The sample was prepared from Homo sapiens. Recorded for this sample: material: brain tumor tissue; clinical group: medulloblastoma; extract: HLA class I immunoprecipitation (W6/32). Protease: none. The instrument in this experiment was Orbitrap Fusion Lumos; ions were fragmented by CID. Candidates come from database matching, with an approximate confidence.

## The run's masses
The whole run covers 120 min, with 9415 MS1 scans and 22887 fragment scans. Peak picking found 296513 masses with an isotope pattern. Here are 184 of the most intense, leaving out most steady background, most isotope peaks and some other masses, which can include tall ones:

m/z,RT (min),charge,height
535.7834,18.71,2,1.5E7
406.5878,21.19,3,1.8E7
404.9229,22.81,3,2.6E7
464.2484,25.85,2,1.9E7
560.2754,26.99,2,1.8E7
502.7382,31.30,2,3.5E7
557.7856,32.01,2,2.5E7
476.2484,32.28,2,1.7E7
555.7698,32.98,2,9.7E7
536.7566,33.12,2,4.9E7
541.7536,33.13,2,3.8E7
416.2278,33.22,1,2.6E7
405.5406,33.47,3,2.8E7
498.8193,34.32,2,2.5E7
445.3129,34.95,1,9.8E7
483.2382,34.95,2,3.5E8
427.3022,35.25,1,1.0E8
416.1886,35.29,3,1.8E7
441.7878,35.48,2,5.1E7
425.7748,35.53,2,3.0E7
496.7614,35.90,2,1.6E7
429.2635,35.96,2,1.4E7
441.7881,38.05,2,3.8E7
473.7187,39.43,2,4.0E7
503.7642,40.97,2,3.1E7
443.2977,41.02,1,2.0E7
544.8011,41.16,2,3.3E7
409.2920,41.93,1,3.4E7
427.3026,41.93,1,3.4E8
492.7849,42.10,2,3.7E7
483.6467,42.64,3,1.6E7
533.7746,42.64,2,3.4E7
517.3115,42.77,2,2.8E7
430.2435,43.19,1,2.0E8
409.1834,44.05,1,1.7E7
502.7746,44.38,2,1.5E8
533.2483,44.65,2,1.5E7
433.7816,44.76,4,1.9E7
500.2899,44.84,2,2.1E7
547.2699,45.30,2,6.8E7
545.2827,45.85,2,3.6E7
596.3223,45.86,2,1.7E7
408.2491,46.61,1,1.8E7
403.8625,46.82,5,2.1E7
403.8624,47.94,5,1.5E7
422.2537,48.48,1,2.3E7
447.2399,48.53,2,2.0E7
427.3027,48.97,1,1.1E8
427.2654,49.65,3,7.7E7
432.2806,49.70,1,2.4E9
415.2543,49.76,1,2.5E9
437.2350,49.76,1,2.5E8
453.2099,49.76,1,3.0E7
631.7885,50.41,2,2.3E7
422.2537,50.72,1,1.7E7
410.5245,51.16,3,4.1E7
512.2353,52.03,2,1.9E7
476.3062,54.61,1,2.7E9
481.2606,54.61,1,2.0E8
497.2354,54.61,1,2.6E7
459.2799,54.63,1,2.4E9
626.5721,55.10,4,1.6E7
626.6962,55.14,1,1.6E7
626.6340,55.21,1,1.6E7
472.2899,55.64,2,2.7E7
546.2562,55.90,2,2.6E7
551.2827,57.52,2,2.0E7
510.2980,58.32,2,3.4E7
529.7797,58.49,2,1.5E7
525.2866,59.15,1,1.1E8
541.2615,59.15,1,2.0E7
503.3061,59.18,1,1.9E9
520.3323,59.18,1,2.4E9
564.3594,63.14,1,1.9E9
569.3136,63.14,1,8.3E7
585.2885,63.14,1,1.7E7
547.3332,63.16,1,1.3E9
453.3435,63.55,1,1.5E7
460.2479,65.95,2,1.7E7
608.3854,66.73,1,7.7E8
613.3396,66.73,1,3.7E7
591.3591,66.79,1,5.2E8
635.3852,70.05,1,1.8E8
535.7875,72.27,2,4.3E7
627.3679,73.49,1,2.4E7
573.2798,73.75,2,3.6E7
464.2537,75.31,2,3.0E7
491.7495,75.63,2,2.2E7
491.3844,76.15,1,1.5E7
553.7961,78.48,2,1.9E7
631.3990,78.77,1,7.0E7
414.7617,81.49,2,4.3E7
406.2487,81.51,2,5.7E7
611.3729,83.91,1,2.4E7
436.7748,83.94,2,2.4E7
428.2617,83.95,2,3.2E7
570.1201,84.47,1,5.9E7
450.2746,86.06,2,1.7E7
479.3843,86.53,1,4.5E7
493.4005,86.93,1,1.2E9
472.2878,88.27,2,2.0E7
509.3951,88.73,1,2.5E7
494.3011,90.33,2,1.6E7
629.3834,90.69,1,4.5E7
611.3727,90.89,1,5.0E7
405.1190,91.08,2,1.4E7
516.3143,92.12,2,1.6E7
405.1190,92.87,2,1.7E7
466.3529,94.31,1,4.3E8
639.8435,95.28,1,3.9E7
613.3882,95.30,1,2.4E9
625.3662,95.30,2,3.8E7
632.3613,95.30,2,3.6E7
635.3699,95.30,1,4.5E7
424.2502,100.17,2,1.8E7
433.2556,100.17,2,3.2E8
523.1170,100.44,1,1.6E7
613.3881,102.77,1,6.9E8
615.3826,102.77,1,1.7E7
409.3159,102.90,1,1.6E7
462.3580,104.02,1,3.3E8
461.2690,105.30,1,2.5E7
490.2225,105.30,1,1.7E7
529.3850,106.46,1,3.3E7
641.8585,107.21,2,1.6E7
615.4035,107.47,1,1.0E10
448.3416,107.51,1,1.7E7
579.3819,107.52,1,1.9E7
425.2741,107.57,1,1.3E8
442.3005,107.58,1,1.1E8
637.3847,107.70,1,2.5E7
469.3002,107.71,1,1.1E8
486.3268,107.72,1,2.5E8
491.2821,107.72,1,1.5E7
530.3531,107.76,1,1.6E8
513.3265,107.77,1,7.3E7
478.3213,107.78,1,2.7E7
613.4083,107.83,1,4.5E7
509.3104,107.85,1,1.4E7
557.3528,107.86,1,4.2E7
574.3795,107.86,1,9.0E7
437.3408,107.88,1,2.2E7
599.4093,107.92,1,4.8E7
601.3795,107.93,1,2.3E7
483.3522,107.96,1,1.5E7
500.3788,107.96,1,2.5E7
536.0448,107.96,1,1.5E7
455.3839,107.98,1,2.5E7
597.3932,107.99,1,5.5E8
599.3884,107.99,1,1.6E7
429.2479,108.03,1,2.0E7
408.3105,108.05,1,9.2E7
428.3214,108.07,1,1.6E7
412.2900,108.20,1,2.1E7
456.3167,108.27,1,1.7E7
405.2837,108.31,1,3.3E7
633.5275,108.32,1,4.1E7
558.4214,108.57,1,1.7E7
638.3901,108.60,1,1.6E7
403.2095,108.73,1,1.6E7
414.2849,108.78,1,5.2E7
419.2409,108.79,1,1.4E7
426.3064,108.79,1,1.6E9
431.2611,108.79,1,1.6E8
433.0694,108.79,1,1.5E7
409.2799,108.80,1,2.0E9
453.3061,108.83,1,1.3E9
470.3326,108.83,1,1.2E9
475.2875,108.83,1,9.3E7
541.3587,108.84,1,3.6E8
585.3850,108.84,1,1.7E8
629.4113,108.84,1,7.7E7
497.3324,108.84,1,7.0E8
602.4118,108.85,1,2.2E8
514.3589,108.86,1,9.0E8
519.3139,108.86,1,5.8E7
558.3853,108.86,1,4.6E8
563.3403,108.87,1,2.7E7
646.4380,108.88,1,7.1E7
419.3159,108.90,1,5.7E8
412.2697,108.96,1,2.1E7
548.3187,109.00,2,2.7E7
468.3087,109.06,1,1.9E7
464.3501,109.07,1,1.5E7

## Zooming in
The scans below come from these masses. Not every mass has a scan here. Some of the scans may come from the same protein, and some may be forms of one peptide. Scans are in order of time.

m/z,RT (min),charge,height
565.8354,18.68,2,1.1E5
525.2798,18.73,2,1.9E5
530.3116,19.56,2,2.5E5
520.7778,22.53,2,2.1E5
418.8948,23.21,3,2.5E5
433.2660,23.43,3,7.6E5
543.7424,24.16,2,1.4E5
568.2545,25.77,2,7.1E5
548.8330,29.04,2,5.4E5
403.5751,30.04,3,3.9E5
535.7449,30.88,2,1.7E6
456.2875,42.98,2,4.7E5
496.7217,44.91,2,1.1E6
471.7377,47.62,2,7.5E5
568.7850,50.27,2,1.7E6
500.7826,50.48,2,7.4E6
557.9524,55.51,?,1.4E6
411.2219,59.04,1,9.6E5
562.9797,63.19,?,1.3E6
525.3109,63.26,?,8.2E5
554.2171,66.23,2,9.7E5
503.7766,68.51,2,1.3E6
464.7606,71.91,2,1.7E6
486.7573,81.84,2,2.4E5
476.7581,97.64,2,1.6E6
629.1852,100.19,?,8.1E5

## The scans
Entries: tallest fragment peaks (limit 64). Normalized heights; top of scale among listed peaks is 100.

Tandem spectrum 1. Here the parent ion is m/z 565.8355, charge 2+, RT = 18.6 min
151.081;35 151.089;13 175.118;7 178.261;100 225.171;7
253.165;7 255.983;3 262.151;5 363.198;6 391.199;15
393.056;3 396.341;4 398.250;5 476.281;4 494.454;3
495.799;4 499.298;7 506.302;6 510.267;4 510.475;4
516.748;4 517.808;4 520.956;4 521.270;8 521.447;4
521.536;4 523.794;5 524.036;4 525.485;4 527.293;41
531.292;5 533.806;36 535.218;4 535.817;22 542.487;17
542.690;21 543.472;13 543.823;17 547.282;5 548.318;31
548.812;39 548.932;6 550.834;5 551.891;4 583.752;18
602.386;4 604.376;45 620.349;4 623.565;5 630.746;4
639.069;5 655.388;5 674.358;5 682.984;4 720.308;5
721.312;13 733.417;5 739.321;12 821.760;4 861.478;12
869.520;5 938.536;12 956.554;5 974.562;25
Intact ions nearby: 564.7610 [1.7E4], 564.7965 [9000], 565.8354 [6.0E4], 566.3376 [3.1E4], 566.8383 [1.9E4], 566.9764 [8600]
Ion assignments:
y1 175.118
b2-NH3 253.165
y2 262.151
y3 363.198
b3 398.250
y4 476.281
a4 499.298
b4-NH3 510.267
b4 527.293
y5 604.376
b5 655.388
y6 733.417
y7 861.478
b7 869.520
b8-H2O 938.536
b8 956.554
y8 974.562
Suggested sequence: RLQEKLTSR
Estimated confidence: secure, 99%

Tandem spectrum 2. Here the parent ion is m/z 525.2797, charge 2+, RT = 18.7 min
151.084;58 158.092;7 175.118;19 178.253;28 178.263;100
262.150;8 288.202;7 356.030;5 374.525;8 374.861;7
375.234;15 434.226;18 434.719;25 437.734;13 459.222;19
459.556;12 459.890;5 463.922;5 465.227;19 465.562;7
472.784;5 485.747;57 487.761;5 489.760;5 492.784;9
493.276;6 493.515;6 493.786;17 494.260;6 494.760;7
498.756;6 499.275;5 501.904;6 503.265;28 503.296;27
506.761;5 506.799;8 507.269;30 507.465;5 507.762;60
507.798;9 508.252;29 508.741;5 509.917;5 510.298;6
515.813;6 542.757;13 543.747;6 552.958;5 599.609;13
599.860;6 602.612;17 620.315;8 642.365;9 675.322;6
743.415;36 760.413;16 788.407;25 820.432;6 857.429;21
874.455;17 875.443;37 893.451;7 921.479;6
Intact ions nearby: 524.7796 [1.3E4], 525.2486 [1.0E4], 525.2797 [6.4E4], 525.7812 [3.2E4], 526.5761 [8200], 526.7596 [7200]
Ion assignments:
y1-NH3 158.092
y1 175.118
y2 262.150
y3 375.234
y7-NH3(2+) 437.734
y8-H2O(2+) 487.761
y4 503.296
y5-NH3 642.365
b6 675.322
y6-NH3 743.415
a7 760.413
b7 788.407
b8-H2O 857.429
y7-NH3 874.455
b8 875.443
Suggested sequence: GTMTRQISR
Estimated confidence: probable, 85%

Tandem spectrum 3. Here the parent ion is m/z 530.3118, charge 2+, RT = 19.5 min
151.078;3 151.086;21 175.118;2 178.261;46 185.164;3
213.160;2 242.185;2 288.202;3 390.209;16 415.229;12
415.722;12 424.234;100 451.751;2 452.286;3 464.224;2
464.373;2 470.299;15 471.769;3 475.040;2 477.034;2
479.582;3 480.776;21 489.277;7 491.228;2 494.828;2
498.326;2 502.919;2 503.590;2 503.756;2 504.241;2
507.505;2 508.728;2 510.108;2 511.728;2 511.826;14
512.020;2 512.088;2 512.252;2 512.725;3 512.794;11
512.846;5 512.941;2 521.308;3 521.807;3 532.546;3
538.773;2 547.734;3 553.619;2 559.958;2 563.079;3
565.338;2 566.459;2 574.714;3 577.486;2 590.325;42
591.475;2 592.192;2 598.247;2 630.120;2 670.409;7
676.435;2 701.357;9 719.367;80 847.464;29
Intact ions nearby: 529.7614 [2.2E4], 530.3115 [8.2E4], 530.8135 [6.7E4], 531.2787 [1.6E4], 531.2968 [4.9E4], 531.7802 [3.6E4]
Ion assignments:
y1 175.118
a2 185.164
b2 213.160
LK internal 242.185
y3 390.209
y7-H2O(2+) 415.229
y7-NH3(2+) 415.722
y7(2+) 424.234
b4-H2O 452.286
b4 470.299
y8-H2O(2+) 471.769
y8(2+) 480.776
y4 489.277
precursor-H2O(2+) 521.308
precursor-H2O(2+) 13C 521.807
y5 590.325
b6 670.409
y6-H2O 701.357
y6 719.367
y7 847.464
Suggested sequence: VLKETVSQR
Estimated confidence: secure, 99%

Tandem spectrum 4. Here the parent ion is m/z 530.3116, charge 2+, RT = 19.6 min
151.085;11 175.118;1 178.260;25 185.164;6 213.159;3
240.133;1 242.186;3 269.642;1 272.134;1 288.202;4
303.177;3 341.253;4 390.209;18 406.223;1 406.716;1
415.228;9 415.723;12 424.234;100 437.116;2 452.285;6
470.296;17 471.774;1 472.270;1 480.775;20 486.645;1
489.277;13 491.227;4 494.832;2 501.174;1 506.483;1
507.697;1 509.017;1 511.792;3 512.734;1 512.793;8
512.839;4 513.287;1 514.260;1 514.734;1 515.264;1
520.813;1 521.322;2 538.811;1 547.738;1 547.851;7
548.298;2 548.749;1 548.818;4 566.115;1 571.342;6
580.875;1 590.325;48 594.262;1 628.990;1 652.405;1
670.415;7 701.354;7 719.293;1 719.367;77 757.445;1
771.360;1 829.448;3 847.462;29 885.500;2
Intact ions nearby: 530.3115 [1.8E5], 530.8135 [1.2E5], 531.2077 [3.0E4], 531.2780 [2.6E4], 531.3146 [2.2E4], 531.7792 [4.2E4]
The same precursor as scan 3 and at about the same time. The peaks in common include that scan's y1, y3, y4, y5, y6, y7, y7(2+) and y8(2+).
Ion assignments:
y1 175.118
a2 185.164
b2 213.159
LK internal 242.186
y2 303.177
b3 341.253
y3 390.209
y7-H2O(2+) 415.228
y7-NH3(2+) 415.723
y7(2+) 424.234
b4-H2O 452.285
b4 470.296
y8-H2O(2+) 471.774
y8(2+) 480.775
y4 489.277
b5 571.342
y5 590.325
b6-H2O 652.405
b6 670.415
y6-H2O 701.354
y6 719.367
b7 757.445
y7-H2O 829.448
y7 847.462
b8 885.500
Suggested sequence: VLKETVSQR
Estimated confidence: secure, 99%

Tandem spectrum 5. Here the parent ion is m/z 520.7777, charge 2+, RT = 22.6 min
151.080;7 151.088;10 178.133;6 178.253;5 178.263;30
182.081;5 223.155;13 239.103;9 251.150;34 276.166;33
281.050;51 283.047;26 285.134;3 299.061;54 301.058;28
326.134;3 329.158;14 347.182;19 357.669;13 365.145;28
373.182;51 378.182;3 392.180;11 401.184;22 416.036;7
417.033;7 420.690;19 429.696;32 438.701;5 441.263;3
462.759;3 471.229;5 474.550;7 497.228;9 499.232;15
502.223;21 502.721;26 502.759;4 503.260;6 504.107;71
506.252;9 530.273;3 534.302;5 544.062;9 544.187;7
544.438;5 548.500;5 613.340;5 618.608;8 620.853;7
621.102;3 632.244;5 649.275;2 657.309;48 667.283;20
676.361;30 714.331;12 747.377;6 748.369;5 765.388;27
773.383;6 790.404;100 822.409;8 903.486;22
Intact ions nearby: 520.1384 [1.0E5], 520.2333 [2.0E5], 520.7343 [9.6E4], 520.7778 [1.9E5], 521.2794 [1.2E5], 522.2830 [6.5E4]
Ion assignments:
a2 223.155
b2 251.150
y2 276.166
b3-H2O 347.182
y4 506.252
y6 676.361
b7-H2O 747.377
b7 765.388
y7-NH3 773.383
y7 790.404
y8 903.486
Suggested sequence: HLNGLTETR
Estimated confidence: secure, 99%
Likely also present: RTDFHGSGY/2 at m/z 520.23, with y1 182.081, y2 239.103, y3 326.134, b3 373.182, b5 657.309, y6 667.283, b6 714.331

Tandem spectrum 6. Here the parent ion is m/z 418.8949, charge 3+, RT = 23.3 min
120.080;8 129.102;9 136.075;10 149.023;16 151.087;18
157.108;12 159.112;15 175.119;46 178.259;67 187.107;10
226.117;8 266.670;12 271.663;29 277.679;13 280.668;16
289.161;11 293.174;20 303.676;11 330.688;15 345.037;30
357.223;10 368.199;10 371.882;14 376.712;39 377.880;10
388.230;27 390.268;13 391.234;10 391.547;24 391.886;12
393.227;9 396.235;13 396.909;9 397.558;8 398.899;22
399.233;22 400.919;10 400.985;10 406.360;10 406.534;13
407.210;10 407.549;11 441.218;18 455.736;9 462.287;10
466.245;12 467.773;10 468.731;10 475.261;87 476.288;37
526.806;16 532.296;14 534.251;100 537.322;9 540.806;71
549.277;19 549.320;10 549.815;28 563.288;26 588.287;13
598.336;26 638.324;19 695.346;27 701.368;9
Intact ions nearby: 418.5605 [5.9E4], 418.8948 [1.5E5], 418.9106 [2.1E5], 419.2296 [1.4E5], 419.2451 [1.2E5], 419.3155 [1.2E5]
Ion assignments:
F immonium 120.080
Y immonium 136.075
y1-H2O 157.108
y1 175.119
b4-H2O(2+) 271.663
b4(2+) 280.668
y2 289.161
y3 388.230
b3-NH3 396.235
y4 475.261
y5 638.324
y6 695.346
Suggested sequence: RQKFGYSVNR
Estimated confidence: secure, 99%

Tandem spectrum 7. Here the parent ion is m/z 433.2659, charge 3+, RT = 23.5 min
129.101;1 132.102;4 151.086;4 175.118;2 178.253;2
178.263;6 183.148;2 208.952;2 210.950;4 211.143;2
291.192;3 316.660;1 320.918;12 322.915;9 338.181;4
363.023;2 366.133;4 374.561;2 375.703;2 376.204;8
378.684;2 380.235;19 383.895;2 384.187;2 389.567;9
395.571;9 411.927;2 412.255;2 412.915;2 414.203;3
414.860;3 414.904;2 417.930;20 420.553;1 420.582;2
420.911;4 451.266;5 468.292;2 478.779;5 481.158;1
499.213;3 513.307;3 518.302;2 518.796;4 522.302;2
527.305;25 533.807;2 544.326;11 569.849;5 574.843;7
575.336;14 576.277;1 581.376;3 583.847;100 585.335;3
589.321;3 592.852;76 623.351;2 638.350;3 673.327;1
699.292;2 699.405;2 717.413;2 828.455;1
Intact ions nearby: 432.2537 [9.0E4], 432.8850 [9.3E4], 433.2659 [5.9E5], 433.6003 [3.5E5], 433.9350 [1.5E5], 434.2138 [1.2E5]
Ion assignments:
y1 132.102
a2 183.148
b2 211.143
b5(2+) 291.192
y10(3+) 395.571
PKNK internal 468.292
b9-H2O(2+) 518.302
b9-NH3(2+) 518.796
b9(2+) 527.305
y9(2+) 544.326
b10-H2O(2+) 574.843
b10-NH3(2+) 575.336
b5 581.376
b10(2+) 583.847
y10(2+) 592.852
y6-H2O 699.405
y6 717.413
Suggested sequence: IPKNKTKENIL
Estimated confidence: secure, 99%

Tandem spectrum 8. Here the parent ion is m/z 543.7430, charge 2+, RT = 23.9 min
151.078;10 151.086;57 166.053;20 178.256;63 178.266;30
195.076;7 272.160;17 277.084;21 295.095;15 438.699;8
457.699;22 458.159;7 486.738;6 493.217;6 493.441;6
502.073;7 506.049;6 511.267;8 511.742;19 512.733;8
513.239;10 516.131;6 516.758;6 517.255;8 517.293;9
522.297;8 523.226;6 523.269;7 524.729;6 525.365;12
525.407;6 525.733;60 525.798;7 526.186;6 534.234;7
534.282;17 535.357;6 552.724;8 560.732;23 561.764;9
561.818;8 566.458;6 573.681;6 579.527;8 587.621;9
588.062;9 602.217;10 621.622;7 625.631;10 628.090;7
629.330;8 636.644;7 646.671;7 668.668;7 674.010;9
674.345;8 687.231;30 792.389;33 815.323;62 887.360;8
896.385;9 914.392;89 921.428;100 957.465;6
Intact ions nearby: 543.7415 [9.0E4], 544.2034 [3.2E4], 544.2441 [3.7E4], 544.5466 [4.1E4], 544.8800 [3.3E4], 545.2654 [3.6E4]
Ion assignments:
y1 166.053
b3 272.160
y2-H2O 277.084
y2 295.095
y7(2+) 457.699
y3 458.159
y8(2+) 493.217
precursor-CH4SO(2+) 511.742
b6 629.330
y5 687.231
b7 792.389
y6 815.323
y7-H2O 896.385
y7 914.392
b8 921.428
Suggested sequence: TAVKNDYEM(ox)
Estimated confidence: secure, 99%

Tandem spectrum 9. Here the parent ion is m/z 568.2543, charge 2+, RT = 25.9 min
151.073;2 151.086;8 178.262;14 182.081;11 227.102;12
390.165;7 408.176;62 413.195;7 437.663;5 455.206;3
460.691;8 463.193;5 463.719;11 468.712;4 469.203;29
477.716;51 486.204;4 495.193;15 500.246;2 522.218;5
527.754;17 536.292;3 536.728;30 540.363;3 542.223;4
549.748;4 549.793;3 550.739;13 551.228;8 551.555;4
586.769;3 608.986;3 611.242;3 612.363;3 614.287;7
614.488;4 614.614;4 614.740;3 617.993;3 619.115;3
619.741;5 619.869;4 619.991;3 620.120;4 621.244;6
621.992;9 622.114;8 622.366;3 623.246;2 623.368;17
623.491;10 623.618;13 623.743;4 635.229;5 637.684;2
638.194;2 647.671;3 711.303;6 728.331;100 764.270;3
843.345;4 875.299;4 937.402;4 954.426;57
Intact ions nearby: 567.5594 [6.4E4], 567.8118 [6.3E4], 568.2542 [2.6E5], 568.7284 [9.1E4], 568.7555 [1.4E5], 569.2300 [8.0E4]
Ion assignments:
y1 182.081
PE internal 227.102
y3-H2O 390.165
y3 408.176
b7(2+) 413.195
b8-H2O(2+) 468.712
b8-NH3(2+) 469.203
b8(2+) 477.716
b4 500.246
y4 522.218
b5 614.287
b6-NH3 711.303
b6 728.331
b8-NH3 937.402
b8 954.426
Suggested sequence: RVDENNPEY
Estimated confidence: secure, 99%

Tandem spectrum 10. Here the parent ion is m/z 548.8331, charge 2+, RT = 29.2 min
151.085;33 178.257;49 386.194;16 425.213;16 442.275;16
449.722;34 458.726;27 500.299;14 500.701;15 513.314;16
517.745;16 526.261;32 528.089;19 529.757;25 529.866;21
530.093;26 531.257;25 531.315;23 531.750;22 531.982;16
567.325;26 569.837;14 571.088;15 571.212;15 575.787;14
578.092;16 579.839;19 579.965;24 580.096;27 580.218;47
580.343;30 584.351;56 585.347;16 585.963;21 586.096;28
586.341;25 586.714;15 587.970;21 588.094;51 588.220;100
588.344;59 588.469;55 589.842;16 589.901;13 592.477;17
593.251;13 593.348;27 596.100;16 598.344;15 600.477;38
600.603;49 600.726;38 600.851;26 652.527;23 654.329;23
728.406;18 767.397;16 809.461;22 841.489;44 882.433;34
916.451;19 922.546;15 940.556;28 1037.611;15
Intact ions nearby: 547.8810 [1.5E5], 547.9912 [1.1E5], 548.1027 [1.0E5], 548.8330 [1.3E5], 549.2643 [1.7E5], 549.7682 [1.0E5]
Ion assignments:
y4 513.314
b5-NH3 567.325
b5 584.351
y6 728.406
b7 809.461
y7 841.489
b8 922.546
y8 940.556
Suggested sequence: RVLSQPQLR
Estimated confidence: probable, 90%

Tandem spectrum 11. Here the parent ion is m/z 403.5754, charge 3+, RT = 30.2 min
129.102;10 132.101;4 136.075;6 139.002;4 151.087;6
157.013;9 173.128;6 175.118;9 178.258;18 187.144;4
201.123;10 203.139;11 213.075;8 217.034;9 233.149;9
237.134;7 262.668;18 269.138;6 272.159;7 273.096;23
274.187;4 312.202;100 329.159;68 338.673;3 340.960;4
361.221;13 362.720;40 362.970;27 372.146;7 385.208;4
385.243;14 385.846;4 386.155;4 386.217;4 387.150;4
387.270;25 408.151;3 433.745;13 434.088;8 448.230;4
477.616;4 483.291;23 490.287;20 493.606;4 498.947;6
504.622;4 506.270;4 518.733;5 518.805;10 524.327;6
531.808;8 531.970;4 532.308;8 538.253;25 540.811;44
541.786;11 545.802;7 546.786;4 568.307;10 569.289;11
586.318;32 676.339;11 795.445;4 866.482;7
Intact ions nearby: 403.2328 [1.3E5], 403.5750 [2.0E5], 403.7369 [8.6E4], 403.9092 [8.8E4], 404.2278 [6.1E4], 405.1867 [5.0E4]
Ion assignments:
y1 175.118
y4(2+) 262.668
y2 274.187
y5(2+) 312.202
y3 387.270
y8(2+) 433.745
y9(2+) 490.287
y4 524.327
y10-H2O(2+) 531.808
y10-H2O(2+) 13C 532.308
y10(2+) 540.811
b6-H2O 568.307
b6-NH3 569.289
b6 586.318
y7 795.445
y8 866.482
Suggested sequence: KTLAGDVHIVR
Estimated confidence: secure, 99%

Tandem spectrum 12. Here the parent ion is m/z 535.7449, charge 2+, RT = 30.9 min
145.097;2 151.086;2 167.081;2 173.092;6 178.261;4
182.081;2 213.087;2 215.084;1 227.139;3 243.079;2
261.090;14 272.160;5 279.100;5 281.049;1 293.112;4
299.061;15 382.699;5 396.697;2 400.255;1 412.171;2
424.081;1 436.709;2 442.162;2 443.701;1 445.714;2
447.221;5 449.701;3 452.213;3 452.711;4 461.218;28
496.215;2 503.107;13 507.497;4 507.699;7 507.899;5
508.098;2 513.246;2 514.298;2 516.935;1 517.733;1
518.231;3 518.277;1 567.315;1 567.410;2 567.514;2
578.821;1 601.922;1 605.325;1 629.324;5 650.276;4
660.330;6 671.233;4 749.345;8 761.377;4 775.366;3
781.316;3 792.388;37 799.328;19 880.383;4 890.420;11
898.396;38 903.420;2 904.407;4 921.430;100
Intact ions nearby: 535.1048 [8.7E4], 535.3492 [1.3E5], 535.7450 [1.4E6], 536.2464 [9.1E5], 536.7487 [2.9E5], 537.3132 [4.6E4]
Against scan 8, the neutral mass is about 16.00 Da lighter. The peaks in common include scan 8's b3, b6, b7 and b8. Moved by the same mass: that scan's y2 to 279.100, y3 to 442.162, y5 to 671.233, y6 to 799.328, y7 to 898.396.
Ion assignments:
a2 145.097
b2 173.092
y2-H2O 261.090
b3 272.160
y2 279.100
YE internal 293.112
b7(2+) 396.697
b4 400.255
y3 442.162
y7(2+) 449.701
b8-H2O(2+) 452.213
b8(2+) 461.218
b5 514.298
b6 629.324
y5 671.233
b7-NH3 775.366
y6-H2O 781.316
b7 792.388
y6 799.328
y7-H2O 880.383
y7 898.396
b8-H2O 903.420
b8-NH3 904.407
b8 921.430
Suggested sequence: TAVKNDYEM
Estimated confidence: secure, 99%
Likely also present: SSDRTITEY/2 at m/z 536.25, with y1 182.081, y3 412.171, b6 660.330, b7 761.377, b8 890.420

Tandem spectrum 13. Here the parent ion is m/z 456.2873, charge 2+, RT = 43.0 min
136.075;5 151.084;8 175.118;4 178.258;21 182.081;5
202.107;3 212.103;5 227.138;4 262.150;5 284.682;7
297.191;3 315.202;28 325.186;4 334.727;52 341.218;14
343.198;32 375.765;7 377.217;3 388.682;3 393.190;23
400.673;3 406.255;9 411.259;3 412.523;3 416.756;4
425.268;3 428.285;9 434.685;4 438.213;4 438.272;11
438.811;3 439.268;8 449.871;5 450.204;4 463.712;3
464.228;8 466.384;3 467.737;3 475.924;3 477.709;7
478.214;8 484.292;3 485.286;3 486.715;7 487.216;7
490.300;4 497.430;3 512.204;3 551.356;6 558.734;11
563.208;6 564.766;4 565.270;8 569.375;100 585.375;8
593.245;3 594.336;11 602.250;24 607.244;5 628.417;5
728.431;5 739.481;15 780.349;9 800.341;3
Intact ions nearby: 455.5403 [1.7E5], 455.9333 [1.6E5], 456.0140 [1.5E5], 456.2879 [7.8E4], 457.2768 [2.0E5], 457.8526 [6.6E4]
Ion assignments:
y1 175.118
b3-H2O 212.103
a4 315.202
b4-H2O 325.186
b4 343.198
b5-H2O 438.272
y4-NH3 439.268
b6-H2O 551.356
b6 569.375
y7 739.481
Suggested sequence: ATGIILPAR
Estimated confidence: secure, 98%

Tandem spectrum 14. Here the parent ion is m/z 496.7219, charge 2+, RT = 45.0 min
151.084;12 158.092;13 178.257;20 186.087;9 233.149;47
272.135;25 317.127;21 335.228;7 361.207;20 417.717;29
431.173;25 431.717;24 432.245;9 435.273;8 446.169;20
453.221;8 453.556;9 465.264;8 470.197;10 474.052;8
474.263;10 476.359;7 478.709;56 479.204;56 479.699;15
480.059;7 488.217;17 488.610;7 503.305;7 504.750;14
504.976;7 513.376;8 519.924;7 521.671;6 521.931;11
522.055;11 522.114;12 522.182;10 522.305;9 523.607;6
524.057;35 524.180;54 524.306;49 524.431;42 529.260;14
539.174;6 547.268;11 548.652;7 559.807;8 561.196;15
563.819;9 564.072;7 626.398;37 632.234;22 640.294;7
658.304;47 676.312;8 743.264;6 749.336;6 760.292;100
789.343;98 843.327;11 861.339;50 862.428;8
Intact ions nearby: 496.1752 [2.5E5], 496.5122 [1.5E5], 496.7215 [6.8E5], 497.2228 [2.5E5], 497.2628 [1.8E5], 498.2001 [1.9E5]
Ion assignments:
a2 158.092
b2 186.087
y2 233.149
b3 317.127
y3 361.207
y4 432.245
b4 446.169
y5-H2O 529.260
y5 547.268
b5 561.196
b6 632.234
y6-H2O 658.304
y6 676.312
b7-NH3 743.264
b7 760.292
y7-H2O 789.343
b8-H2O 843.327
b8 861.339
Suggested sequence: NAMEDAQTL
Estimated confidence: secure, 99%

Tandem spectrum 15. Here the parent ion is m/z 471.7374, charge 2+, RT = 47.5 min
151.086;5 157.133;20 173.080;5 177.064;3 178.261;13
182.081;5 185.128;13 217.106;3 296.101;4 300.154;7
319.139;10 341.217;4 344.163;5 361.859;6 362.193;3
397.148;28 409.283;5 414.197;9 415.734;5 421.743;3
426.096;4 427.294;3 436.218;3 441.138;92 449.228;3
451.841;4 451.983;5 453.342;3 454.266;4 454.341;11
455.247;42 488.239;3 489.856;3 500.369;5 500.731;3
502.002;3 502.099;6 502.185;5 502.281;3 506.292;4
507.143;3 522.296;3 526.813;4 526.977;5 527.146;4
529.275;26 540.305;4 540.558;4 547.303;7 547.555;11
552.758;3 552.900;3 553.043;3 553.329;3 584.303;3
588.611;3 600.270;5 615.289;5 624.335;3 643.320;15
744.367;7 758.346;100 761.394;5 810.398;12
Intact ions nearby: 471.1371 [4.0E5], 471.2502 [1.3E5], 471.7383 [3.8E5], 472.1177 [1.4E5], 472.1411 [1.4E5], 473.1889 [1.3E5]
Ion assignments:
a2 157.133
y1 182.081
b2 185.128
b3 300.154
y2 319.139
b4 414.197
y7(2+) 436.218
y4 529.275
b6 624.335
y5 643.320
b7-NH3 744.367
y6 758.346
b7 761.394
Suggested sequence: AIDNPLHY
Estimated confidence: secure, 99%

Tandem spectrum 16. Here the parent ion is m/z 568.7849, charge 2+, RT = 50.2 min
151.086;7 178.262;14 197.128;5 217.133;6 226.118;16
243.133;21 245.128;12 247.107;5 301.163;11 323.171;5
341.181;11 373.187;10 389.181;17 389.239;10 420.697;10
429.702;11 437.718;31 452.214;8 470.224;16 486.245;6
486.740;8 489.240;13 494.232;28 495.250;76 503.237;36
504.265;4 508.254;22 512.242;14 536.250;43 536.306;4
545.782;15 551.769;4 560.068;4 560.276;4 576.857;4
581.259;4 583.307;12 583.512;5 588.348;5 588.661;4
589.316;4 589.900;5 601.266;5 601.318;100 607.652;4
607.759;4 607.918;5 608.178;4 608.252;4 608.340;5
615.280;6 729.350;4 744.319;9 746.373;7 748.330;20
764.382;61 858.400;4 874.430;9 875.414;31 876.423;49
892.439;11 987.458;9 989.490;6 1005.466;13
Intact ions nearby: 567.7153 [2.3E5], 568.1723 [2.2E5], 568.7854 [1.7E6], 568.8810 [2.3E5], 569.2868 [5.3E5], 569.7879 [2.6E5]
Ion assignments:
a2 217.133
PQ internal 226.118
y2-H2O 243.133
b2 245.128
y5(2+) 301.163
PDK internal 341.181
b3 373.187
PQY internal 389.181
y3 389.239
y7-H2O(2+) 437.718
PDKE internal 470.224
y8-H2O(2+) 486.245
y8-NH3(2+) 486.740
b8-H2O(2+) 494.232
y8(2+) 495.250
b8(2+) 503.237
y4 504.265
a4 508.254
b4 536.250
precursor-NH3(2+) 560.276
y5-H2O 583.307
y5 601.318
y6-H2O 746.373
b6 748.330
y6 764.382
y7-H2O 874.430
y7-NH3 875.414
b7 876.423
y7 892.439
b8-H2O 987.458
y8 989.490
b8 1005.466
Suggested sequence: FPQYPDKEL
Estimated confidence: secure, 99%

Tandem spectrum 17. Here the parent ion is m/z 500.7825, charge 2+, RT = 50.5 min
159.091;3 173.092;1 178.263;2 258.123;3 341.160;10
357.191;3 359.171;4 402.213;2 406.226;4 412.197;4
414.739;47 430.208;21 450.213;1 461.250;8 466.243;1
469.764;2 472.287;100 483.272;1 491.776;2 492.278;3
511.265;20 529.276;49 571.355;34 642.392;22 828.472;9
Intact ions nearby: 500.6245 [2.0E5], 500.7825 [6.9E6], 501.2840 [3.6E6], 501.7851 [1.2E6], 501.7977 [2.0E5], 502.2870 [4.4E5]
Ion assignments:
W immonium 159.091
b2 173.092
WA internal 258.123
b3-H2O 341.160
WAV internal 357.191
b3 359.171
a4 402.213
y7-NH3(2+) 406.226
b4-H2O 412.197
y7(2+) 414.739
b4 430.208
y4 472.287
precursor-H2O(2+) 491.776
b5-H2O 511.265
b5 529.276
y5 571.355
y6 642.392
y7 828.472
Suggested sequence: ATWAVPTVR
Estimated confidence: secure, 99%

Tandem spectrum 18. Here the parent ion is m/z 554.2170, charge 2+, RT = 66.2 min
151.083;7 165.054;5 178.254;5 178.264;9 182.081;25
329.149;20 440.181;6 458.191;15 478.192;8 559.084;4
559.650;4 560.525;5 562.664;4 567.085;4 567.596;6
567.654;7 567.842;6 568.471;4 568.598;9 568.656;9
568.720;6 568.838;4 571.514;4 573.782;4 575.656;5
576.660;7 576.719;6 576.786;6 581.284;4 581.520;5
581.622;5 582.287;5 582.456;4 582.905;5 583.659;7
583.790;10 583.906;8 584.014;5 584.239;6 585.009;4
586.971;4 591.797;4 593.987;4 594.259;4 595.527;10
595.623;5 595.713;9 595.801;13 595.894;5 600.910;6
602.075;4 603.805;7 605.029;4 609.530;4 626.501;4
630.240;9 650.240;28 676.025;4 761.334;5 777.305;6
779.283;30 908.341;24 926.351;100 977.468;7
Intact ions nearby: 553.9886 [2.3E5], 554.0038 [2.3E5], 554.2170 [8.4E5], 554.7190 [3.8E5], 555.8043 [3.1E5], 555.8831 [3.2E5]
Ion assignments:
y1 182.081
y2 329.149
y3-H2O 440.181
y3 458.191
b4 478.192
y5 630.240
b6 650.240
y6 777.305
b7 779.283
b8-H2O 908.341
b8 926.351
Suggested sequence: NTDFGDEFY
Estimated confidence: secure, 99%

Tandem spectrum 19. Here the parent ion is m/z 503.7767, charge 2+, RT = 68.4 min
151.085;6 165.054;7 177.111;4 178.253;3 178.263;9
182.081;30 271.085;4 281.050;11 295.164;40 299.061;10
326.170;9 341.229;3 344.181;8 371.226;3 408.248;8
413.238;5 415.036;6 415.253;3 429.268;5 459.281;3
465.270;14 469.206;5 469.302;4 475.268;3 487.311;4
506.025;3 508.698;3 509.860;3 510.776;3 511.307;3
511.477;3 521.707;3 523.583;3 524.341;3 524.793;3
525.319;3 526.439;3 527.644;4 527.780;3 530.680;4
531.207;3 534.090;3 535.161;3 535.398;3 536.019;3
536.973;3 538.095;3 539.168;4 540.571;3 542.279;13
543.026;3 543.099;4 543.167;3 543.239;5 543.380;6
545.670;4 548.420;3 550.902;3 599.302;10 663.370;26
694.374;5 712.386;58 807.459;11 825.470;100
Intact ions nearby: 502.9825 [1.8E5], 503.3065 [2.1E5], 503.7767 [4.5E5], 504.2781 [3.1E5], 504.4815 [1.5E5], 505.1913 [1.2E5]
Ion assignments:
y1 182.081
y2 295.164
b3-H2O 326.170
b3 344.181
y3 408.248
y4 465.270
b5 542.279
b6 599.302
y6 663.370
b7-H2O 694.374
b7 712.386
b8-H2O 807.459
b8 825.470
Suggested sequence: LTEPTGLLY
Estimated confidence: secure, 99%

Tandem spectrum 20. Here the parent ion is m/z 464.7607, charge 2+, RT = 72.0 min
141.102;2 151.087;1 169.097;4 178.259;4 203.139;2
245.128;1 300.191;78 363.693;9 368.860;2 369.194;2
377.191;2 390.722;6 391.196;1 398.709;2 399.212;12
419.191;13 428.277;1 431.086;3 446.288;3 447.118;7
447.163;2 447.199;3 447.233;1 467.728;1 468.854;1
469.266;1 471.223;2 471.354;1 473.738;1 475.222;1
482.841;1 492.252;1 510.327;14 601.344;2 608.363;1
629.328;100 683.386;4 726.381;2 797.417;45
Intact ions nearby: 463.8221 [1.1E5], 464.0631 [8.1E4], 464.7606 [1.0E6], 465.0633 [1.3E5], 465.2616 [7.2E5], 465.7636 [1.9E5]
Ion assignments:
PA-CO internal 141.102
PA internal 169.097
y2 203.139
y3 300.191
a4 391.196
b4 419.191
y5 510.327
b6 629.328
b7 726.381
b8 797.417
Suggested sequence: SPAYPIPAL
Estimated confidence: secure, 99%

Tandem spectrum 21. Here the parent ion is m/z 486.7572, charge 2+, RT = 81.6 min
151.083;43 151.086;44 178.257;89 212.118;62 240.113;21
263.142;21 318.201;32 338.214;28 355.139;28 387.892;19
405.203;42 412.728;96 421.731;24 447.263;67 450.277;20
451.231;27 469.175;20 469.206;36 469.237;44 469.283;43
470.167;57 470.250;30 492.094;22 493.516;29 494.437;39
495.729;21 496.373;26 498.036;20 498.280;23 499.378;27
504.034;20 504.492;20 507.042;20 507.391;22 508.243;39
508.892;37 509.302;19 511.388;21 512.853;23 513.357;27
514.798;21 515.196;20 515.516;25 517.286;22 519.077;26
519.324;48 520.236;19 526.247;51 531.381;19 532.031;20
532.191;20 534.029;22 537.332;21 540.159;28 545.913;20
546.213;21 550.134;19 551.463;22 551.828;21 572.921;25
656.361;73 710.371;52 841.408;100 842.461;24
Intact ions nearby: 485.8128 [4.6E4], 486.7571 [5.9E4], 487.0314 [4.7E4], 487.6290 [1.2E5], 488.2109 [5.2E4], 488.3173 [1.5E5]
Ion assignments:
y2 263.142
y4 447.263
b5-H2O 508.243
b5 526.247
b7 710.371
b8 841.408
Suggested sequence: EPEAVLAML
Estimated confidence: favoured, 80%

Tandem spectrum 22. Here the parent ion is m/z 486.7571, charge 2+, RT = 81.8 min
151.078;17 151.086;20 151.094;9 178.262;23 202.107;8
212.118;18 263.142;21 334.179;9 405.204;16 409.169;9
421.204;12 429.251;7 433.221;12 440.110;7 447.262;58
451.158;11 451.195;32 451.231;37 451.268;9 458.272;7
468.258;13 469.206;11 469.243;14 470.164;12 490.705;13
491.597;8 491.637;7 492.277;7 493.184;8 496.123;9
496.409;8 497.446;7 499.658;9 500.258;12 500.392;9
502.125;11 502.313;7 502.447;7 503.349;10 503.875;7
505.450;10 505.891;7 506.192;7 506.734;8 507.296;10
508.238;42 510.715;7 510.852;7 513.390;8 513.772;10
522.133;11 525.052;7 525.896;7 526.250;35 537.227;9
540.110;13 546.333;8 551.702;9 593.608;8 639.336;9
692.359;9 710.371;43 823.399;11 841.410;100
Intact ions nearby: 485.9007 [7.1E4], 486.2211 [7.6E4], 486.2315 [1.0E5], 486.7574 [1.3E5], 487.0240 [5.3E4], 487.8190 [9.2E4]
Ion assignments:
y2 263.142
y3 334.179
b4-H2O 409.169
y4-H2O 429.251
y4 447.262
b5-H2O 508.238
b5 526.250
y5 546.333
b6 639.336
b7-H2O 692.359
b7 710.371
b8-H2O 823.399
b8 841.410
Suggested sequence: EPEAVLAML
Estimated confidence: secure, 99%

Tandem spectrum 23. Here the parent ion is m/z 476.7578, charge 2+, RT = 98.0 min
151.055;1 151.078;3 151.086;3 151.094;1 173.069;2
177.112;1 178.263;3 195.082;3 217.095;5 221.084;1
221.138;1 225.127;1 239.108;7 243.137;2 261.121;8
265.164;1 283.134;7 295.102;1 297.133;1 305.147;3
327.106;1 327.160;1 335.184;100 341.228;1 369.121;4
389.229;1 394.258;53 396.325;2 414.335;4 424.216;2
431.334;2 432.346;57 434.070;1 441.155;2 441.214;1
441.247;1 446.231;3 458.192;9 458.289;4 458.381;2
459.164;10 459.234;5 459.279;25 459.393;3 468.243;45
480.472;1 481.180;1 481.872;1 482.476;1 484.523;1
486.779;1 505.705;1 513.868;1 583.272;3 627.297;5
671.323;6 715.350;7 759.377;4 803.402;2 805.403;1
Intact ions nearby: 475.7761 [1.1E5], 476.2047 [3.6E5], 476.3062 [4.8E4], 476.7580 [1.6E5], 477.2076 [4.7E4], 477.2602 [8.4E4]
Ion assignments: no ion series assigned
Suggested sequence: no confident match

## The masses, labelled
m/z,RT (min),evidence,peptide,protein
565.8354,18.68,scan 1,RLQEKLTSR,MYO1F
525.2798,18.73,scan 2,GTMTRQISR,-
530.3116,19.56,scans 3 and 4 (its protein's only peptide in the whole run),VLKETVSQR,DCTN1 (rests on one peptide)
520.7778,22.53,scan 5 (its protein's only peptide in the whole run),HLNGLTETR,TIGAR (rests on one peptide)
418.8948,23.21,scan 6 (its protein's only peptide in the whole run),RQKFGYSVNR,NOP16 (rests on one peptide)
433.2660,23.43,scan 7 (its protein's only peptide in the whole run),IPKNKTKENIL,HNRNPR (rests on one peptide)
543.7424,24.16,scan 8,TAVKNDYEM(ox),RPA1
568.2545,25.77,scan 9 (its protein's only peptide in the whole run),RVDENNPEY,ADD1 (rests on one peptide)
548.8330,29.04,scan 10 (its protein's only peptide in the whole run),RVLSQPQLR,VPS52 (rests on one peptide)
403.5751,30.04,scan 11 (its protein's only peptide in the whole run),KTLAGDVHIVR,VPS29 (rests on one peptide)
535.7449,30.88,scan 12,TAVKNDYEM,RPA1
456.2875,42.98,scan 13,ATGIILPAR,HEYL
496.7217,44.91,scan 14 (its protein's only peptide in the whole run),NAMEDAQTL,ANXA4 (rests on one peptide)
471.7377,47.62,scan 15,AIDNPLHY,CNOT1
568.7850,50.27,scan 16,FPQYPDKEL,CNOT1
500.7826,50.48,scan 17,ATWAVPTVR,BRAT1
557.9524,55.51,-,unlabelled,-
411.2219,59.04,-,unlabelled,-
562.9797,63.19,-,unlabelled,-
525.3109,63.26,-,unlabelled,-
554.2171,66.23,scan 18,NTDFGDEFY,NFE2L2
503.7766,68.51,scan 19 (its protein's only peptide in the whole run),LTEPTGLLY,SEMA4C (rests on one peptide)
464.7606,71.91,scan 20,SPAYPIPAL,HEYL
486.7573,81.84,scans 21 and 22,EPEAVLAML,BRAT1
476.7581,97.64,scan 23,unlabelled,-
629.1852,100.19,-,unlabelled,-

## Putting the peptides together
- Scans 13 and 20: 2 peptides of Hairy/enhancer-of-split related with YRPW motif-like protein (HEYL, Q9NQ87). These scans cover residues 209-217 and 225-233 of its 328 residues.
- Scans 15 and 16: 2 peptides of CCR4-NOT transcription complex subunit 1 (CNOT1, A5YKK6). These scans cover residues 94-101 and 902-910 of its 2376 residues.
- Scans 17 and 22: 2 peptides of Integrator complex assembly factor BRAT1 (BRAT1, Q6PJG6). These scans cover residues 112-120 and 768-776 of its 821 residues. Scan 21 may belong here too.